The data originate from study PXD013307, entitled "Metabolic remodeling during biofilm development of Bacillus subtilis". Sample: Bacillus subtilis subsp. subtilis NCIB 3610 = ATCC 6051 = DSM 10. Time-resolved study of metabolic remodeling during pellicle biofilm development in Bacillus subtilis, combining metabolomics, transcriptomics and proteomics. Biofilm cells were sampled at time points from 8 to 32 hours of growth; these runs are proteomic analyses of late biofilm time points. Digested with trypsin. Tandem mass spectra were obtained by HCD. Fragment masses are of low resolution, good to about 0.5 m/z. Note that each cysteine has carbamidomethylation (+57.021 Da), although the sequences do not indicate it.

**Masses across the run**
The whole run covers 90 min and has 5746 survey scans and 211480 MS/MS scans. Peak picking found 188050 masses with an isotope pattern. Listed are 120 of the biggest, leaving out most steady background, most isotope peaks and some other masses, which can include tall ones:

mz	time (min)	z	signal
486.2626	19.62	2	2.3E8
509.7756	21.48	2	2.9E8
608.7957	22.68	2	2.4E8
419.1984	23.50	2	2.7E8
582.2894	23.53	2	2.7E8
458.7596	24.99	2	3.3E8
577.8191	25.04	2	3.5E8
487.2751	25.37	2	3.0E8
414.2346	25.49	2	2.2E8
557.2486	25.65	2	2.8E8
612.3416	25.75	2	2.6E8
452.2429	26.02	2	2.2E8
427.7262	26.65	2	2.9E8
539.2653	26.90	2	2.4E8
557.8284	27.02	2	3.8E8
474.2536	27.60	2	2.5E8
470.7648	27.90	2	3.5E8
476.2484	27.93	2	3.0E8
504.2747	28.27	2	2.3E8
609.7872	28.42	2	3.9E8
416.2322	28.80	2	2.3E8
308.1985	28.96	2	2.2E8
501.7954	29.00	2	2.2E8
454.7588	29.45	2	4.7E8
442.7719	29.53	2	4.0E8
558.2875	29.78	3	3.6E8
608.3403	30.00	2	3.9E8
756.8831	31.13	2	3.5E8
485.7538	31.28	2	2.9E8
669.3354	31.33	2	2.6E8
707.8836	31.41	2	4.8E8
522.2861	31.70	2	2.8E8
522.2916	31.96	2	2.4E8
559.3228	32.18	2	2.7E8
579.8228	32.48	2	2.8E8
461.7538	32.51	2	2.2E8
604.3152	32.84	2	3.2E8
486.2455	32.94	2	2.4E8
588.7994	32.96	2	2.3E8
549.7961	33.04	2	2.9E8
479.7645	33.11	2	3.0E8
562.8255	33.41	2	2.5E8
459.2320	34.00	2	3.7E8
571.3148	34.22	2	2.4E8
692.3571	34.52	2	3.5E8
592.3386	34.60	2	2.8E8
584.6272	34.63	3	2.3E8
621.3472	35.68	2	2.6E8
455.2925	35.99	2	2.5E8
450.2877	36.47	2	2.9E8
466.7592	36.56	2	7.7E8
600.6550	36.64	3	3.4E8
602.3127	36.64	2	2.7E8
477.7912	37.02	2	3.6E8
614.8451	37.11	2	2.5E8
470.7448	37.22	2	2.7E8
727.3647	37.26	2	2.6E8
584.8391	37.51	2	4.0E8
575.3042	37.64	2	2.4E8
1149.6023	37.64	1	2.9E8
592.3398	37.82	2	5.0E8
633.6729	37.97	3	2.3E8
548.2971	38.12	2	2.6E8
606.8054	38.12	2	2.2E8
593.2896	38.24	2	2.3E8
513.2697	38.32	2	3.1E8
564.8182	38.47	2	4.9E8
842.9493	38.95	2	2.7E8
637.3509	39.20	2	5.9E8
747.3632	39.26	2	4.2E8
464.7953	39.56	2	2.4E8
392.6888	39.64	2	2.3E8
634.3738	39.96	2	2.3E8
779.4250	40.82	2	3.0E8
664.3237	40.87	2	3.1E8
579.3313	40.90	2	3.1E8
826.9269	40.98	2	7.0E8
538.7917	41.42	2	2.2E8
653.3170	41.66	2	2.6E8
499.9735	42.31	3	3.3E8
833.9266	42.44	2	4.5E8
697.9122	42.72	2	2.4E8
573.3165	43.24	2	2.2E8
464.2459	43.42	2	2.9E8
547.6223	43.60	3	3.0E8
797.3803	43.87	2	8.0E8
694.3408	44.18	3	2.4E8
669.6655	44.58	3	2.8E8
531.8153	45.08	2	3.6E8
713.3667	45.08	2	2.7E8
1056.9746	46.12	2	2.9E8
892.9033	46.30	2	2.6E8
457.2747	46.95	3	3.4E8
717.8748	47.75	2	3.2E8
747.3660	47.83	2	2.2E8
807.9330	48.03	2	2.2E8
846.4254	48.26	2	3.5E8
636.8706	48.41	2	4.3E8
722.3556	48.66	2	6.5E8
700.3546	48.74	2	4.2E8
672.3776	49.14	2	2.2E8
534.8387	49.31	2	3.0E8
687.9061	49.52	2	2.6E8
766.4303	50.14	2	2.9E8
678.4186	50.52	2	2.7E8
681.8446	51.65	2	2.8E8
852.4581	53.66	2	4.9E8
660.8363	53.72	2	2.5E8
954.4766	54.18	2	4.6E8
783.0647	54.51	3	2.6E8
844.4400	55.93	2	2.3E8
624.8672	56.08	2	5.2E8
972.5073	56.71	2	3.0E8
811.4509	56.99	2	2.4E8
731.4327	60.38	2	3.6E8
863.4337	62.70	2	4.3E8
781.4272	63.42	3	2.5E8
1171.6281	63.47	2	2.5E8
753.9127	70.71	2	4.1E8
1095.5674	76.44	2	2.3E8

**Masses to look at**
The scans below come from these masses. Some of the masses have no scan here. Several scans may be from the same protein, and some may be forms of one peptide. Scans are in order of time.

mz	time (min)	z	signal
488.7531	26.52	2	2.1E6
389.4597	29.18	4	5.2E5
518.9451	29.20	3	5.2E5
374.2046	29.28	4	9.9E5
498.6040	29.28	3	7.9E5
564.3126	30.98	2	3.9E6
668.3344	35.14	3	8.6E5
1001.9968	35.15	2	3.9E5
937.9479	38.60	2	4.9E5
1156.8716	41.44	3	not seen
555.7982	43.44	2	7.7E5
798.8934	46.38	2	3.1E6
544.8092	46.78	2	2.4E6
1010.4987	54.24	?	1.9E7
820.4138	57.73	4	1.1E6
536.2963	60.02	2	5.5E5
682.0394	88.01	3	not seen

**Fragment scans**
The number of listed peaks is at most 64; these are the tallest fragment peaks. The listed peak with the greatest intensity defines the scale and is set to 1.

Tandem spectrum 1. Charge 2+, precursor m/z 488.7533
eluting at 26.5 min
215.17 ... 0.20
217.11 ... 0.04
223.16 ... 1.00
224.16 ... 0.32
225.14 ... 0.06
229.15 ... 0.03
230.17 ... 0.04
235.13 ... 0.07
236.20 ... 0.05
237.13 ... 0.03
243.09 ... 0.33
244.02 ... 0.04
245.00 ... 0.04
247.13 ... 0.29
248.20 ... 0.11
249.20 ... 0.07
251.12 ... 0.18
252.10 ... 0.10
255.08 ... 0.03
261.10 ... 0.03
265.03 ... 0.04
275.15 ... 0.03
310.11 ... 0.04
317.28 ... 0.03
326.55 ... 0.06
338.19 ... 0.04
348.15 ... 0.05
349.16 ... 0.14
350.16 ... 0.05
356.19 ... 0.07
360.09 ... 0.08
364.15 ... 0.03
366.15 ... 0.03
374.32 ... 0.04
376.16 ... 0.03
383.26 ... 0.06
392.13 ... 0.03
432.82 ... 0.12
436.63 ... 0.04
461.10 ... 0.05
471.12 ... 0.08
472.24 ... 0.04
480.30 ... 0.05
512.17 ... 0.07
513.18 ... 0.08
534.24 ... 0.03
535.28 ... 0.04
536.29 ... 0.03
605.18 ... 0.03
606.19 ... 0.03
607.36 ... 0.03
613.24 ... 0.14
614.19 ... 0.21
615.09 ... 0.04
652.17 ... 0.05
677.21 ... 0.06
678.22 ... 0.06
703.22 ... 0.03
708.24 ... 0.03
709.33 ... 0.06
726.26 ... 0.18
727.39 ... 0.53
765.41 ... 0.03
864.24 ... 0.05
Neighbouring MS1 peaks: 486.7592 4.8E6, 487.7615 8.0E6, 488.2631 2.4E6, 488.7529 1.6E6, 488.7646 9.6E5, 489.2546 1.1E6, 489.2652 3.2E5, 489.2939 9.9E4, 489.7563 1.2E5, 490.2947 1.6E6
Assignment: SYLTYTTK (confidence 0.80)
From: Uncharacterized N-acetyltransferase YycN (yycN, O32293), if the peptide is right
Peak labels: [(349.16, "y(3)"), (512.17, "y(4)"), (613.24, "y(5)"), (726.26, "y(6)"), (251.12, "b(2)"), (364.15, "b(3)"), (709.33, "y(6)-NH3"), (223.16, "a(2)")]

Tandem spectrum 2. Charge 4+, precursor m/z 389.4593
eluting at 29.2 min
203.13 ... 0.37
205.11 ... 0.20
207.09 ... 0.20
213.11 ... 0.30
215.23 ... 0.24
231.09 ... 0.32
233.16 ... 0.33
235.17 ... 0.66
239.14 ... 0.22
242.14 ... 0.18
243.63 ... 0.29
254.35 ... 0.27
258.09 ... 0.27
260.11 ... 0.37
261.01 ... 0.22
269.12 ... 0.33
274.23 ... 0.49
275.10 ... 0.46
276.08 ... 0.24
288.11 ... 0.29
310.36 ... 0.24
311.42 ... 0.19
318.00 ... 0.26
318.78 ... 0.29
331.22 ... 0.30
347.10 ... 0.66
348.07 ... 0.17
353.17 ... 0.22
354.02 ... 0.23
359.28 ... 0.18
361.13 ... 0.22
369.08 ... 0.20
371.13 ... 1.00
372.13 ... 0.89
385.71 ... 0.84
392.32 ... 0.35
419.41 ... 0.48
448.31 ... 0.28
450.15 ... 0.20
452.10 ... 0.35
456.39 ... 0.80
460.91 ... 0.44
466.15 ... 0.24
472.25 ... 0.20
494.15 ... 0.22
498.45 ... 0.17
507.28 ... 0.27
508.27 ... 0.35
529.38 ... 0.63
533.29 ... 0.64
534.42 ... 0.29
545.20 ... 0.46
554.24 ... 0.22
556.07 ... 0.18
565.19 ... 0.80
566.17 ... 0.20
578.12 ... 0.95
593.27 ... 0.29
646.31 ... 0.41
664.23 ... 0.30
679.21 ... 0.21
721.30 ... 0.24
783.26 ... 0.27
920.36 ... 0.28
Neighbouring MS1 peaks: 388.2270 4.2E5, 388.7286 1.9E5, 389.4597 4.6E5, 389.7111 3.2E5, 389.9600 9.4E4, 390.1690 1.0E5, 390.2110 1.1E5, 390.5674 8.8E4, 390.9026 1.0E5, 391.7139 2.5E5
Assignment: GLETPHHHLWSLK (confidence 0.99)
From: Uncharacterized N-acetyltransferase YycN (yycN, O32293)
Peak labels: [(260.11, "y(2)"), (347.10, "y(3)"), (533.29, "y(4)"), (646.31, "y(5)"), (783.26, "y(6)"), (392.32, "y(6)++"), (920.36, "y(7)"), (460.91, "y(7)++"), (529.38, "y(8)++"), (578.12, "y(9)++"), (385.71, "y(9)+++"), (419.41, "y(10)+++"), (318.00, "b(6)++"), (242.14, "y(2)-H2O"), (534.42, "y(4) iso1")]

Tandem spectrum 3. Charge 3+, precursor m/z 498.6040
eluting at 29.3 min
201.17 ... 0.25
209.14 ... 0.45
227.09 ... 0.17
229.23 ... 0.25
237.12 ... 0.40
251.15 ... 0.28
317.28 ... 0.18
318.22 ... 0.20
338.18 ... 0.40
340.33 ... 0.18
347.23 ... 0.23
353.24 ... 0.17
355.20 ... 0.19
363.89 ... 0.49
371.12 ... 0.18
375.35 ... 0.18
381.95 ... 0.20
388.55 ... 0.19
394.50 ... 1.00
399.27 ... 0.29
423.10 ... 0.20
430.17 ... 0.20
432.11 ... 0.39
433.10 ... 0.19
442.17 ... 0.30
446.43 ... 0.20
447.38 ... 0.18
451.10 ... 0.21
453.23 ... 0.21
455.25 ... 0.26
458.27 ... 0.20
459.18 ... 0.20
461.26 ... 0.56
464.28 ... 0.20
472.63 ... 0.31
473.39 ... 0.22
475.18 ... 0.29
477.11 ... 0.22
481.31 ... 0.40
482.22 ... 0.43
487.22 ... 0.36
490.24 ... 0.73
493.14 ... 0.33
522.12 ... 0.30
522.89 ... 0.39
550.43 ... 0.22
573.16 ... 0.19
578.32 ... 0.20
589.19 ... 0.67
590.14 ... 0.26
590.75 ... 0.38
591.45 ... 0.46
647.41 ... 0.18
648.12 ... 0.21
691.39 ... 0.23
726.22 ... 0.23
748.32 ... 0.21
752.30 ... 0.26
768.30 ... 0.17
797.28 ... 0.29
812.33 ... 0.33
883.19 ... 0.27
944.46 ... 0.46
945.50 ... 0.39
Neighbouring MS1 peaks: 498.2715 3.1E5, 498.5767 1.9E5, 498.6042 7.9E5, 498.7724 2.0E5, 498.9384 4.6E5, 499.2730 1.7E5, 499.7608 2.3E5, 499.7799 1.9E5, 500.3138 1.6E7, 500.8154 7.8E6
Assignment: LSLHVFAHNQTAR (confidence 0.99)
From: Uncharacterized N-acetyltransferase YycN (yycN, O32293)
Peak labels: [(347.23, "y(3)"), (475.18, "y(4)"), (589.19, "y(5)"), (726.22, "y(6)"), (363.89, "y(6)++"), (797.28, "y(7)"), (399.27, "y(7)++"), (944.46, "y(8)"), (472.63, "y(8)++"), (590.75, "y(10)++"), (394.50, "y(10)+++"), (647.41, "y(11)++"), (432.11, "y(11)+++"), (201.17, "b(2)"), (451.10, "b(4)"), (550.43, "b(5)"), (768.30, "b(7)"), (453.23, "b(8)++"), (590.14, "y(5) iso1")]

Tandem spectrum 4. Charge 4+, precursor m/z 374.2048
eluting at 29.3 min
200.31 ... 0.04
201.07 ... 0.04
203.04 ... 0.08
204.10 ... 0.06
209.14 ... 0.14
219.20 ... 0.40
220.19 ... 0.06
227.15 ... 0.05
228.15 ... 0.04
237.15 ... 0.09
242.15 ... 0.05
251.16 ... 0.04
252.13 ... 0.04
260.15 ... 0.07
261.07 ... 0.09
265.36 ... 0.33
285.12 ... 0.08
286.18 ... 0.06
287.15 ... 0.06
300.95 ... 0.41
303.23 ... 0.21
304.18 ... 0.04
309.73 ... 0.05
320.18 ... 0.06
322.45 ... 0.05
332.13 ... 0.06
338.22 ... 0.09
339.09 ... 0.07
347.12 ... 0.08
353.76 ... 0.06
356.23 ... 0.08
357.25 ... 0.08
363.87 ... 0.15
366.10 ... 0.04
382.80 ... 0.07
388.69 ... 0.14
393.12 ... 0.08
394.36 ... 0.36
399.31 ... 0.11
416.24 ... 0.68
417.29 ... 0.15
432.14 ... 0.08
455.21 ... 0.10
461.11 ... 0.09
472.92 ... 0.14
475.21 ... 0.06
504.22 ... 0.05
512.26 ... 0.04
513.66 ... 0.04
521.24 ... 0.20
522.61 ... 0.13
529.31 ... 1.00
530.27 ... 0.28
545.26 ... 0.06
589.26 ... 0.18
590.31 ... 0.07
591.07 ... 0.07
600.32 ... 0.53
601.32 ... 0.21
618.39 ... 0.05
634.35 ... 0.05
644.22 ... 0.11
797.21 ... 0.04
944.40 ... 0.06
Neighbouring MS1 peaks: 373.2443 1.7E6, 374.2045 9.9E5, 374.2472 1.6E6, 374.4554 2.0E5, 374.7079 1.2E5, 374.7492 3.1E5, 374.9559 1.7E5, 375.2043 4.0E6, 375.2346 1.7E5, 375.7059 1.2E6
Same neutral mass as scan 3, in a different charge state and at about the same time. The peaks in common include that scan's y(4), y(5), y(6)++, y(7)++, y(8), y(8)++, y(10)++ and y(10)+++.
Assignment: LSLHVFAHNQTAR (confidence 0.99)
From: Uncharacterized N-acetyltransferase YycN (yycN, O32293)
Peak labels: [(347.12, "y(3)"), (475.21, "y(4)"), (589.26, "y(5)"), (363.87, "y(6)++"), (399.31, "y(7)++"), (944.40, "y(8)"), (472.92, "y(8)++"), (522.61, "y(9)++"), (591.07, "y(10)++"), (394.36, "y(10)+++"), (461.11, "y(12)+++"), (590.31, "y(5) iso1")]

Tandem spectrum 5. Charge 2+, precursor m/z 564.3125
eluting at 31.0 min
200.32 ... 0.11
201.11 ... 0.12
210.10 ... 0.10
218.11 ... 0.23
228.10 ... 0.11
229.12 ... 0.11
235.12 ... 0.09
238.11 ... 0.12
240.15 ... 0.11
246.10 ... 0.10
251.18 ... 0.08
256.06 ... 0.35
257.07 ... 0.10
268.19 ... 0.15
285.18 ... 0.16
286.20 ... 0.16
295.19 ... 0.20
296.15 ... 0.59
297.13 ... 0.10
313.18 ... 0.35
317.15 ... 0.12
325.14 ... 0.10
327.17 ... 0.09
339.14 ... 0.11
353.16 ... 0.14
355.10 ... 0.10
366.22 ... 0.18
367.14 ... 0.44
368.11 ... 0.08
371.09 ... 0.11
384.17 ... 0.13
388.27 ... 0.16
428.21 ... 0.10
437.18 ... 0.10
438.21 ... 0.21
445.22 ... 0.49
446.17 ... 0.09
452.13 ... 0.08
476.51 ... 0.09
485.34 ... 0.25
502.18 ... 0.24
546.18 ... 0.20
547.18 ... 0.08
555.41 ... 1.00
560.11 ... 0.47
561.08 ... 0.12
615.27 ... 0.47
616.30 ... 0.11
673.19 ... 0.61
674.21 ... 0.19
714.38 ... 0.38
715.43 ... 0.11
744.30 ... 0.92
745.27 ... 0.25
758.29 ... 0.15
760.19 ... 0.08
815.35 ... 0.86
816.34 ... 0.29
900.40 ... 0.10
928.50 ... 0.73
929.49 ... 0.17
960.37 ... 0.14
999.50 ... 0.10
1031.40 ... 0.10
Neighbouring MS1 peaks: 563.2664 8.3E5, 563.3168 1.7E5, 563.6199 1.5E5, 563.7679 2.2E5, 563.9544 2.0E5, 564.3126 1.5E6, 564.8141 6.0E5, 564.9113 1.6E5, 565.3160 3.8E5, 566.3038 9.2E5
Assignment: QALAALDQAAR (confidence 0.99)
From: Uncharacterized N-acetyltransferase YycN (yycN, O32293)
Peak labels: [(246.10, "y(2)"), (317.15, "y(3)"), (445.22, "y(4)"), (560.11, "y(5)"), (673.19, "y(6)"), (744.30, "y(7)"), (815.35, "y(8)"), (928.50, "y(9)"), (999.50, "y(10)"), (313.18, "b(3)"), (384.17, "b(4)"), (228.10, "y(2)-H2O"), (428.21, "y(4)-NH3"), (295.19, "b(3)-H2O"), (296.15, "b(3)-NH3"), (366.22, "b(4)-H2O"), (367.14, "b(4)-NH3"), (437.18, "b(5)-H2O"), (438.21, "b(5)-NH3"), (285.18, "a(3)"), (555.41, "precursor-H2O++"), (368.11, "b(4)-NH3 iso1"), (446.17, "y(4) iso1"), (561.08, "y(5) iso1"), (674.21, "y(6) iso1"), (745.27, "y(7) iso1"), (816.34, "y(8) iso1"), (929.49, "y(9) iso1")]

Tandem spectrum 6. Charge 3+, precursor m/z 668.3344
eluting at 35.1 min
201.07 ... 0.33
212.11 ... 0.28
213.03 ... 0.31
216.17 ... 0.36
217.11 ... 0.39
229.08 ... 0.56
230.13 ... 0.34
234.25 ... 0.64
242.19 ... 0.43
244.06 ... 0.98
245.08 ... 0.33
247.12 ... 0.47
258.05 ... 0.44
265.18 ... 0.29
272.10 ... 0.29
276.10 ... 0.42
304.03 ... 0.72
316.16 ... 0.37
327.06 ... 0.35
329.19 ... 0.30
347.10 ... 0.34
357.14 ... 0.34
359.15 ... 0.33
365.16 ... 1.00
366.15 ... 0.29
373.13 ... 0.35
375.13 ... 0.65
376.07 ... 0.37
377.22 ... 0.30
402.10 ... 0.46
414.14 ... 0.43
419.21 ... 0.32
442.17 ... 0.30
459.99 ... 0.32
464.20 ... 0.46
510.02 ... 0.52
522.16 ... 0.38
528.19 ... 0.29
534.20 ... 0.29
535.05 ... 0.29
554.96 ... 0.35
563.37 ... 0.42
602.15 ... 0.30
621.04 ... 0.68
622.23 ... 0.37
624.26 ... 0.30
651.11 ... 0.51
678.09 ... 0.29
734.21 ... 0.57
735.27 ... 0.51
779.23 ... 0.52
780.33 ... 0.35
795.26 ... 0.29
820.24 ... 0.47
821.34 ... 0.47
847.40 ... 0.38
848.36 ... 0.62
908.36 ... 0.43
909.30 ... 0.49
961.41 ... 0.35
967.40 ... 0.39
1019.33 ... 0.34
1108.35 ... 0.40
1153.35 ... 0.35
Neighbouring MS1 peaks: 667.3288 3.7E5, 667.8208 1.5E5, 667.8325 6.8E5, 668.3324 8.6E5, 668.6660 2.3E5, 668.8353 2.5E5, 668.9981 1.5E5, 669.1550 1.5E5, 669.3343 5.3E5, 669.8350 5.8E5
Assignment: KLYEQTGFQETDVVMSK (confidence 0.99)
From: Uncharacterized N-acetyltransferase YycN (yycN, O32293)
Peak labels: [(234.25, "y(2)"), (365.16, "y(3)"), (464.20, "y(4)"), (563.37, "y(5)"), (678.09, "y(6)"), (779.23, "y(7)"), (908.36, "y(8)"), (621.04, "y(11)++"), (242.19, "b(2)"), (534.20, "b(4)"), (967.40, "b(8)"), (820.24, "b(7) or b(14)++"), (366.15, "y(3) iso1")]

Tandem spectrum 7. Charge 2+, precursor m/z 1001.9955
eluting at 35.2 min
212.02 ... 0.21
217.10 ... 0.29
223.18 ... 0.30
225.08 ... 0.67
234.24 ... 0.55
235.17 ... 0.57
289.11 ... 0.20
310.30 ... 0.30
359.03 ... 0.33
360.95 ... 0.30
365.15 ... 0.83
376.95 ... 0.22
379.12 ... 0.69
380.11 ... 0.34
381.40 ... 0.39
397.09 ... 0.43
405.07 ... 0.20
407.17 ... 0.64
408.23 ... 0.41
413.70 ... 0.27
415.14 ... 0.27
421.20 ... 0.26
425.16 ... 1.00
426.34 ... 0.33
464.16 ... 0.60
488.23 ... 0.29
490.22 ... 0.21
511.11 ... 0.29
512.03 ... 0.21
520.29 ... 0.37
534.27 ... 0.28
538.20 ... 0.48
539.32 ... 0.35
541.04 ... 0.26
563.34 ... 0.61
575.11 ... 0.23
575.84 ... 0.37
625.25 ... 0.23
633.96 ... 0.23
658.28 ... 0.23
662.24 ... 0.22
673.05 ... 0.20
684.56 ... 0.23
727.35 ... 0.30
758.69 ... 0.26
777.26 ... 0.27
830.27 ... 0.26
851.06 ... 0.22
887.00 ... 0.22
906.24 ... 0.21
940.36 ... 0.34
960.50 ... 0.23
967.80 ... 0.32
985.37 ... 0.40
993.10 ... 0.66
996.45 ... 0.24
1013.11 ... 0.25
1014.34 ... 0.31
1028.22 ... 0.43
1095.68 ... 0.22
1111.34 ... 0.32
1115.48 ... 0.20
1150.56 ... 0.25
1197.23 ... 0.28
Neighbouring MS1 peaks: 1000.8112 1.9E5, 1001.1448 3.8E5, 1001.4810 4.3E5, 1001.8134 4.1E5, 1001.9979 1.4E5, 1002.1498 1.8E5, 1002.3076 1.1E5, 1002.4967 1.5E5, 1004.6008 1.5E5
Same neutral mass as scan 6, at another charge and at about the same time. The peaks in common include scan 6's b(4), y(2), y(3), y(4) and y(5).
Assignment: KLYEQTGFQETDVVMSK (confidence 0.99)
From: Uncharacterized N-acetyltransferase YycN (yycN, O32293)
Peak labels: [(234.24, "y(2)"), (365.15, "y(3)"), (464.16, "y(4)"), (563.34, "y(5)"), (405.07, "b(3)"), (534.27, "b(4)"), (662.24, "b(5)"), (1095.68, "b(9)"), (217.10, "y(2)-NH3"), (225.08, "b(2)-NH3"), (993.10, "precursor-H2O++")]

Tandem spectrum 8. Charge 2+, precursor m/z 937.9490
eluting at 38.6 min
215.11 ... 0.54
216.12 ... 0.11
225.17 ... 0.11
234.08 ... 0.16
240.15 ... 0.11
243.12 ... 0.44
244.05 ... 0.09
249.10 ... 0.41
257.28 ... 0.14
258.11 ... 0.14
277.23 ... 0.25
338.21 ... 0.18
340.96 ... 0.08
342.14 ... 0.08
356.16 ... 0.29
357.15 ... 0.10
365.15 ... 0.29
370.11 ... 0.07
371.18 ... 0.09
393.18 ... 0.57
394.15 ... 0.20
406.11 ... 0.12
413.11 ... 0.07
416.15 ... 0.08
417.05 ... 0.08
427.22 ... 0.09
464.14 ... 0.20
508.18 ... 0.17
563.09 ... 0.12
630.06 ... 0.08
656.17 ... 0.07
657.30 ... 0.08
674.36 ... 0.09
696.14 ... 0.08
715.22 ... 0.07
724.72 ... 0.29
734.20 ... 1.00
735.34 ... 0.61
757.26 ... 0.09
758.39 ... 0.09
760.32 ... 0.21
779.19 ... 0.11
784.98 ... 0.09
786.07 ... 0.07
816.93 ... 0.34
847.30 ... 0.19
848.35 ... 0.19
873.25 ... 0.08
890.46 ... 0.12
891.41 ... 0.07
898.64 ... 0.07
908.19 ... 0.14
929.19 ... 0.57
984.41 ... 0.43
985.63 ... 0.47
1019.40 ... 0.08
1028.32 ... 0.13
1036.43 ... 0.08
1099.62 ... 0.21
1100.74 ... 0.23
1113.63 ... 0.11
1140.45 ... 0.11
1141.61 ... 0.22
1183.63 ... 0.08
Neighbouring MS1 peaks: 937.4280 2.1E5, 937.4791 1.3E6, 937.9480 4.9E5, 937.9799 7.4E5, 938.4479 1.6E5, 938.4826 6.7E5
Relative to scan 7, this peptide measures about 128.09 Da lighter. Recurring here: that scan's y(2), y(3), y(4) and y(5). Moved by the same mass: that scan's b(3) to 277.23 (b(2) here), b(4) to 406.11 (b(3) here).
Assignment: LYEQTGFQETDVVMSK (confidence 0.99)
From: Uncharacterized N-acetyltransferase YycN (yycN, O32293)
Peak labels: [(234.08, "y(2)"), (365.15, "y(3)"), (464.14, "y(4)"), (563.09, "y(5)"), (779.19, "y(7)"), (908.19, "y(8)"), (1036.43, "y(9)"), (1183.63, "y(10)"), (277.23, "b(2)"), (406.11, "b(3)"), (890.46, "y(8)-H2O"), (1019.40, "y(9)-NH3"), (674.36, "b(6)-H2O"), (249.10, "a(2)"), (929.19, "precursor-H2O++")]

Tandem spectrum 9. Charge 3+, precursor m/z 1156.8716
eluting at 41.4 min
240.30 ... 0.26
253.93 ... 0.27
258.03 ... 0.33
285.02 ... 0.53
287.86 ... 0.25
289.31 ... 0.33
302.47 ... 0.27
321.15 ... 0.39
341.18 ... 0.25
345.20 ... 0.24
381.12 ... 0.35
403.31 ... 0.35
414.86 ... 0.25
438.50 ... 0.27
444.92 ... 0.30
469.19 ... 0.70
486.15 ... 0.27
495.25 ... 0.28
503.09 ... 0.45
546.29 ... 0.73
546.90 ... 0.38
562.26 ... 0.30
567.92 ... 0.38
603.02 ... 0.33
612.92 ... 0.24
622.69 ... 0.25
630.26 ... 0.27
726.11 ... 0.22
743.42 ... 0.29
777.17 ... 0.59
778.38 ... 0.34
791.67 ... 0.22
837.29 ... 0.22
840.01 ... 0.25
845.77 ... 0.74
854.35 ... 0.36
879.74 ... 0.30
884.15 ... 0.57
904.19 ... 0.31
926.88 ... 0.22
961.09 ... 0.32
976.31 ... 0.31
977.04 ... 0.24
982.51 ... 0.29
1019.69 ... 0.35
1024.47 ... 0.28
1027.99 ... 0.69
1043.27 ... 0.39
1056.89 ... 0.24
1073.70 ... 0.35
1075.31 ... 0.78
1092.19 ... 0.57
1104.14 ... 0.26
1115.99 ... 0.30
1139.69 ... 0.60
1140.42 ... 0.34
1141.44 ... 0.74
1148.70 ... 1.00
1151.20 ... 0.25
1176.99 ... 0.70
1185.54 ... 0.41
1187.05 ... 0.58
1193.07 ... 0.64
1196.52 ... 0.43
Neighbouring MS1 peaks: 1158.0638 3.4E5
Assignment: unassigned

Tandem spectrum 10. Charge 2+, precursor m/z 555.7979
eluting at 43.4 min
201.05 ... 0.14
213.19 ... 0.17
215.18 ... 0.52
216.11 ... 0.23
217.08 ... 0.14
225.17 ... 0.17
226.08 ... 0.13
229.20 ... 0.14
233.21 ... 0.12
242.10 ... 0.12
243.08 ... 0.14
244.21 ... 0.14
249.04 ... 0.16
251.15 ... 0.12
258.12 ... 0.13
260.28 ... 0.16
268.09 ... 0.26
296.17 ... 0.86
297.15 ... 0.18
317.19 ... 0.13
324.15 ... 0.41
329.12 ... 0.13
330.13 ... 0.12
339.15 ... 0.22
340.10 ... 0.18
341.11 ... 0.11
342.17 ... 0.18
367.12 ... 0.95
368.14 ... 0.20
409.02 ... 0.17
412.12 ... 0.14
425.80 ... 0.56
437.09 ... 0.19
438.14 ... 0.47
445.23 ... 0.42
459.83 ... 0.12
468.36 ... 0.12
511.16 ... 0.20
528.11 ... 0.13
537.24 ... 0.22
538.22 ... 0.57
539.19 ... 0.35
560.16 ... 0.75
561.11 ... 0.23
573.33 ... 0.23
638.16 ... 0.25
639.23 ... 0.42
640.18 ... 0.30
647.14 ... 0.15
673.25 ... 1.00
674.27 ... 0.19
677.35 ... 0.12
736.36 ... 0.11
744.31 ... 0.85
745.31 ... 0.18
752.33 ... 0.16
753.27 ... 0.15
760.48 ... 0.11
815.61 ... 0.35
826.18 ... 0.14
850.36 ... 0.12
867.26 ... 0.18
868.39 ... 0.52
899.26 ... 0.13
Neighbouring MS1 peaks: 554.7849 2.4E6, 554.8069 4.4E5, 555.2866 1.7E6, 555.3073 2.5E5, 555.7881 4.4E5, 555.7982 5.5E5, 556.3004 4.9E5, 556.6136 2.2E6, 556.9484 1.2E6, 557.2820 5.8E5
Against scan 5, this peptide measures about 17.03 Da lighter. The peaks in common include scan 5's y(3), y(4), y(5), y(6) and y(7). Moved by the same mass: scan 5's b(3) to 296.17, b(4) to 367.12.
Assignment: [-17.0265]-QALAALDQAAR (confidence 0.99)
From: Uncharacterized N-acetyltransferase YycN (yycN, O32293)
Peak labels: [(317.19, "y(3)"), (445.23, "y(4)"), (560.16, "y(5)"), (673.25, "y(6)"), (744.31, "y(7)"), (296.17, "b(3)"), (367.12, "b(4)"), (438.14, "b(5)"), (268.09, "a(3)"), (339.15, "a(4)"), (368.14, "b(4) iso1"), (561.11, "y(5) iso1"), (674.27, "y(6) iso1"), (745.31, "y(7) iso1")]

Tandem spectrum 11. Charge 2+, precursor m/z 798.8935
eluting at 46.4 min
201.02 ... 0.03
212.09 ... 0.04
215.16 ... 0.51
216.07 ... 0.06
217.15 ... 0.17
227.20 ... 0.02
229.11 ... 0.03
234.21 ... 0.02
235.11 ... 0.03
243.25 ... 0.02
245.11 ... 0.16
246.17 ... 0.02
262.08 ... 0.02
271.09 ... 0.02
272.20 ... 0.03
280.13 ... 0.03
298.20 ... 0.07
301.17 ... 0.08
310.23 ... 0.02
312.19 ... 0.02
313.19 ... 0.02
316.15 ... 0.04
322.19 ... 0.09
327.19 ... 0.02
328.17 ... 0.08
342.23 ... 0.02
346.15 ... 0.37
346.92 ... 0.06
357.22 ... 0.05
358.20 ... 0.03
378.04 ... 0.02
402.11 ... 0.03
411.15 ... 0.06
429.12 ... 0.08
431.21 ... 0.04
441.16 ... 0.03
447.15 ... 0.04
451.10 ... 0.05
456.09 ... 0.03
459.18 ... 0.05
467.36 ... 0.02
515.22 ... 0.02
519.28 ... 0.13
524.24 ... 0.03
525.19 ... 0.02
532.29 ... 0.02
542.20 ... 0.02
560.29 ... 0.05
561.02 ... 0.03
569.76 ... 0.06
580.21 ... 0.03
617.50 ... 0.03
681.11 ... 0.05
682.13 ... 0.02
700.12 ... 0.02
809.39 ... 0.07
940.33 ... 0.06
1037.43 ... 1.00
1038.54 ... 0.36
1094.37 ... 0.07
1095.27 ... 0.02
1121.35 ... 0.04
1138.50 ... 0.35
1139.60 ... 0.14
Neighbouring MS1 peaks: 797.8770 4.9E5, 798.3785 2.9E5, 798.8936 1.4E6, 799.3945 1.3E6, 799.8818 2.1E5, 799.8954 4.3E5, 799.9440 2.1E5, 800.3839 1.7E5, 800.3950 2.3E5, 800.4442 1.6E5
Assignment: TIMLTPMQTEEFR (confidence 0.99)
From: Uncharacterized N-acetyltransferase YycN (yycN, O32293)
Peak labels: [(322.19, "y(2)"), (580.21, "y(4)"), (809.39, "y(6)"), (940.33, "y(7)"), (1037.43, "y(8)"), (519.28, "y(8)++"), (1138.50, "y(9)"), (569.76, "y(9)++"), (215.16, "b(2)"), (346.15, "b(3)"), (459.18, "b(4)"), (560.29, "b(5)"), (328.17, "b(3)-H2O"), (441.16, "b(4)-H2O"), (542.20, "b(5)-H2O"), (431.21, "a(4)"), (532.29, "a(5)"), (1038.54, "y(8) iso1"), (1139.60, "y(9) iso1")]

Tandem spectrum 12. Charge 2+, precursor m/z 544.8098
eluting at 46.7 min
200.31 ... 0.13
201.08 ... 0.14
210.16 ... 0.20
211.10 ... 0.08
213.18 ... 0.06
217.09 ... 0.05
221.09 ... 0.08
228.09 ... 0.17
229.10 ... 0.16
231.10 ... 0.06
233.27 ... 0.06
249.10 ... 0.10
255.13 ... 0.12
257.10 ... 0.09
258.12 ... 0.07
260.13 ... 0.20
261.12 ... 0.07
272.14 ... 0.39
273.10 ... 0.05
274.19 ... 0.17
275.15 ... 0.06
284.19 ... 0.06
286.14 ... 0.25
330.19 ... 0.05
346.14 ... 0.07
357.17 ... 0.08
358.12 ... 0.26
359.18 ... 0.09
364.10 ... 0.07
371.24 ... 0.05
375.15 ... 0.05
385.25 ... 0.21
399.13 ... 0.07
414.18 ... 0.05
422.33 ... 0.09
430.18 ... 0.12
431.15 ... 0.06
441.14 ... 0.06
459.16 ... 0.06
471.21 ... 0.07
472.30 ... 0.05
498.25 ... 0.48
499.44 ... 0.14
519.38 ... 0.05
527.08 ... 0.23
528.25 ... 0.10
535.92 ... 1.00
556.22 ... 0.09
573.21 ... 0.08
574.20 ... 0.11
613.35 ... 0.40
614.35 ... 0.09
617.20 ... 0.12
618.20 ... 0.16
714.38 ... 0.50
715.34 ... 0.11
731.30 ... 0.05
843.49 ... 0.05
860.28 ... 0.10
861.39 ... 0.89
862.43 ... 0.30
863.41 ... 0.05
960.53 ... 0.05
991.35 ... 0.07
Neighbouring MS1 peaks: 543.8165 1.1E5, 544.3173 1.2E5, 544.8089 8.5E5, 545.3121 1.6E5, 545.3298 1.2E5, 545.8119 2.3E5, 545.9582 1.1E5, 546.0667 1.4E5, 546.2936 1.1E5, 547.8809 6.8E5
Assignment: QVFTDLLPR (confidence 0.99)
From: Uncharacterized N-acetyltransferase YycN (yycN, O32293)
Peak labels: [(272.14, "y(2)"), (385.25, "y(3)"), (498.25, "y(4)"), (613.35, "y(5)"), (714.38, "y(6)"), (861.39, "y(7)"), (960.53, "y(8)"), (228.09, "b(2)"), (375.15, "b(3)"), (255.13, "y(2)-NH3"), (843.49, "y(7)-H2O"), (422.33, "y(7)-H2O++"), (210.16, "b(2)-H2O"), (357.17, "b(3)-H2O"), (358.12, "b(3)-NH3"), (459.16, "b(4)-NH3"), (573.21, "b(5)-H2O"), (574.20, "b(5)-NH3"), (535.92, "precursor-H2O++"), (359.18, "b(3)-NH3 iso1"), (499.44, "y(4) iso1"), (614.35, "y(5) iso1"), (715.34, "y(6) iso1"), (862.43, "y(7) iso1")]

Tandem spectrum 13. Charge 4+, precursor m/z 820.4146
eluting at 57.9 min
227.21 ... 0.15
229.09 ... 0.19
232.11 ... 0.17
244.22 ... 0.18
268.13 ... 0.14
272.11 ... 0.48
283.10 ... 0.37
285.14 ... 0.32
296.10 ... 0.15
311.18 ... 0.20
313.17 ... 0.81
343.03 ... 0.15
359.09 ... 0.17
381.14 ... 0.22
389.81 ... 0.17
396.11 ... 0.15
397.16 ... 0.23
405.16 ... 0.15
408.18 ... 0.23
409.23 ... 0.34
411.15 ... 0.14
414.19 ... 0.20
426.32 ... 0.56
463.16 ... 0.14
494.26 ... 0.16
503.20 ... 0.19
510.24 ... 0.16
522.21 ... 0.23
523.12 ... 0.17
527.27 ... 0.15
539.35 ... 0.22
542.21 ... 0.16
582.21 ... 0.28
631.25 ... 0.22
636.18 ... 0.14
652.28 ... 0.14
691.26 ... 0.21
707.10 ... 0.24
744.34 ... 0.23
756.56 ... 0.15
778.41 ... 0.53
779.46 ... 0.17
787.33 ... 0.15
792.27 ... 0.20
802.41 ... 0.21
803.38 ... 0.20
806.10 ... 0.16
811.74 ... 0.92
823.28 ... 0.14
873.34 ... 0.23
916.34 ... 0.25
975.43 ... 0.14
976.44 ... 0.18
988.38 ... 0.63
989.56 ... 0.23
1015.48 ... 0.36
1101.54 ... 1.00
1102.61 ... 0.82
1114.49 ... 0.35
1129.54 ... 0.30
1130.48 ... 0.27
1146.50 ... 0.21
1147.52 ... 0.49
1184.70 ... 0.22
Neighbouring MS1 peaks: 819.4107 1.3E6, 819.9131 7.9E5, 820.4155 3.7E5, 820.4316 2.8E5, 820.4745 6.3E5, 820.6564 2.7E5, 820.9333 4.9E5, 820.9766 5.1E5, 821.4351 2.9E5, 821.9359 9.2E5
Assignment: unassigned

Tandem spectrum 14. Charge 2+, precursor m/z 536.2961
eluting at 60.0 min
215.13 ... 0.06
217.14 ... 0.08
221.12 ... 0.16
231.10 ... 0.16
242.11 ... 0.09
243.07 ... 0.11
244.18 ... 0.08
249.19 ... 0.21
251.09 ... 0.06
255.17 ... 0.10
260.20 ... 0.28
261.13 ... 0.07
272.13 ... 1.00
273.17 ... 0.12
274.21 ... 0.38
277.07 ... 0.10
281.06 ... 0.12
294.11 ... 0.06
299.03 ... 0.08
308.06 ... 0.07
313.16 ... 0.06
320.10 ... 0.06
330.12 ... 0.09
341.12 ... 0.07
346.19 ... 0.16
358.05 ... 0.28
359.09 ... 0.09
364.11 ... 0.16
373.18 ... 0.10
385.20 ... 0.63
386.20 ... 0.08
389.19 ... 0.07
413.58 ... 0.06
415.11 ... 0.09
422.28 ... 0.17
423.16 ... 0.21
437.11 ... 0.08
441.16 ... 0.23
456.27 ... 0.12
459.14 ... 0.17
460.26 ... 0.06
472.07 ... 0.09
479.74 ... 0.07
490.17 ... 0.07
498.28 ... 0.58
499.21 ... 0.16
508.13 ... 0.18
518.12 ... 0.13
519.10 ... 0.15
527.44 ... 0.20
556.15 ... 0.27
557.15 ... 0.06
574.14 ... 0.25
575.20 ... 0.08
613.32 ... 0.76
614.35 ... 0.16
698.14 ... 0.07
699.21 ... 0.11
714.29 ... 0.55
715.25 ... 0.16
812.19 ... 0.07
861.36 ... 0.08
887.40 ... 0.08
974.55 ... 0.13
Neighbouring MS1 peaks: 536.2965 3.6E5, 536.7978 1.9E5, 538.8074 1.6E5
Relative to scan 12, this peptide measures about 17.03 Da lighter. The peaks in common include scan 12's y(2), y(3), y(4), y(5), y(6) and y(7). Shifted by that mass: scan 12's b(3) to 358.05.
Assignment: [-17.0265]-QVFTDLLPR (confidence 0.99)
From: Uncharacterized N-acetyltransferase YycN (yycN, O32293)
Peak labels: [(272.13, "y(2)"), (385.20, "y(3)"), (498.28, "y(4)"), (613.32, "y(5)"), (714.29, "y(6)"), (861.36, "y(7)"), (358.05, "b(3)"), (459.14, "b(4)"), (574.14, "b(5)"), (341.12, "b(3)-NH3"), (441.16, "b(4)-H2O"), (556.15, "b(5)-H2O"), (330.12, "a(3)"), (527.44, "precursor-H2O++"), (359.09, "b(3) iso1"), (386.20, "y(3) iso1"), (460.26, "b(4) iso1"), (499.21, "y(4) iso1"), (575.20, "b(5) iso1"), (614.35, "y(5) iso1"), (715.25, "y(6) iso1")]

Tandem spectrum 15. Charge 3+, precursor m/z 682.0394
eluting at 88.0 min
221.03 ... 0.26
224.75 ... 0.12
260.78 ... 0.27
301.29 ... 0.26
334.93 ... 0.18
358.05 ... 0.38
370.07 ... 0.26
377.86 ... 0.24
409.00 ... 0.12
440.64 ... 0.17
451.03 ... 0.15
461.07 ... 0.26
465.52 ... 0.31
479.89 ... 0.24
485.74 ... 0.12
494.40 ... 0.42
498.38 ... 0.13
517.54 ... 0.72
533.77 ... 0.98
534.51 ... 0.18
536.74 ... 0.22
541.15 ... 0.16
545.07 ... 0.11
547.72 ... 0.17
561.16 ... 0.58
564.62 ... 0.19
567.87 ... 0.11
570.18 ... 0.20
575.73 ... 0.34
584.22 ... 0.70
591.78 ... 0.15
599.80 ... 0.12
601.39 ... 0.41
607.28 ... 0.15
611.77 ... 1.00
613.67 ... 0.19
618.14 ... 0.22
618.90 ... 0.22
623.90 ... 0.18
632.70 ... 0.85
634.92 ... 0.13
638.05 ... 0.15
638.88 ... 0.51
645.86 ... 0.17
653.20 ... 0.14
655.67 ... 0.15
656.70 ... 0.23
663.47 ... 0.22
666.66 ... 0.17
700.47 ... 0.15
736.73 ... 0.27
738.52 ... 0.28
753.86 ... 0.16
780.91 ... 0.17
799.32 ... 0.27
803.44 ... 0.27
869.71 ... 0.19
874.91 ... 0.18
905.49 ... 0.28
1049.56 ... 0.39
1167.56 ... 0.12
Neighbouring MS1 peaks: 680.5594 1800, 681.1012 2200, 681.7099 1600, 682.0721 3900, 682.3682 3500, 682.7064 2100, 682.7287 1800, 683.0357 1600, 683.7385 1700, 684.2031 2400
Assignment: no reliable match

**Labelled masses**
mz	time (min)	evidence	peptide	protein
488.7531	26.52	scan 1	SYLTYTTK (uncertain)	yycN, if the peptide is right
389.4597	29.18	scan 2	GLETPHHHLWSLK	yycN
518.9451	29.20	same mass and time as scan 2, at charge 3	GLETPHHHLWSLK	yycN
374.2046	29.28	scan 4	LSLHVFAHNQTAR	yycN
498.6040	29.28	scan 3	LSLHVFAHNQTAR	yycN
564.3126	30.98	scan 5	QALAALDQAAR	yycN
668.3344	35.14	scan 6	KLYEQTGFQETDVVMSK	yycN
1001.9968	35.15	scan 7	KLYEQTGFQETDVVMSK	yycN
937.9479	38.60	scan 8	LYEQTGFQETDVVMSK	yycN
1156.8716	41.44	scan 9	unknown	-
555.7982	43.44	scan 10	[-17.0265]-QALAALDQAAR	yycN
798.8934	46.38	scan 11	TIMLTPMQTEEFR	yycN
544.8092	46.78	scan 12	QVFTDLLPR	yycN
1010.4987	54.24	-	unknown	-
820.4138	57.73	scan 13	unknown	-
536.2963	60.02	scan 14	[-17.0265]-QVFTDLLPR	yycN
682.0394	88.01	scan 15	unknown	-

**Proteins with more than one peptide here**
- Scans 2, 3, 4, 5, 6, 7, 8, 10, 11, 12 and 14: 7 peptides of Uncharacterized N-acetyltransferase YycN (yycN, O32293). These scans cover residues 2-14, 45-66, 108-118 and 125-154 of its 156 residues. Scan 1 may belong here too.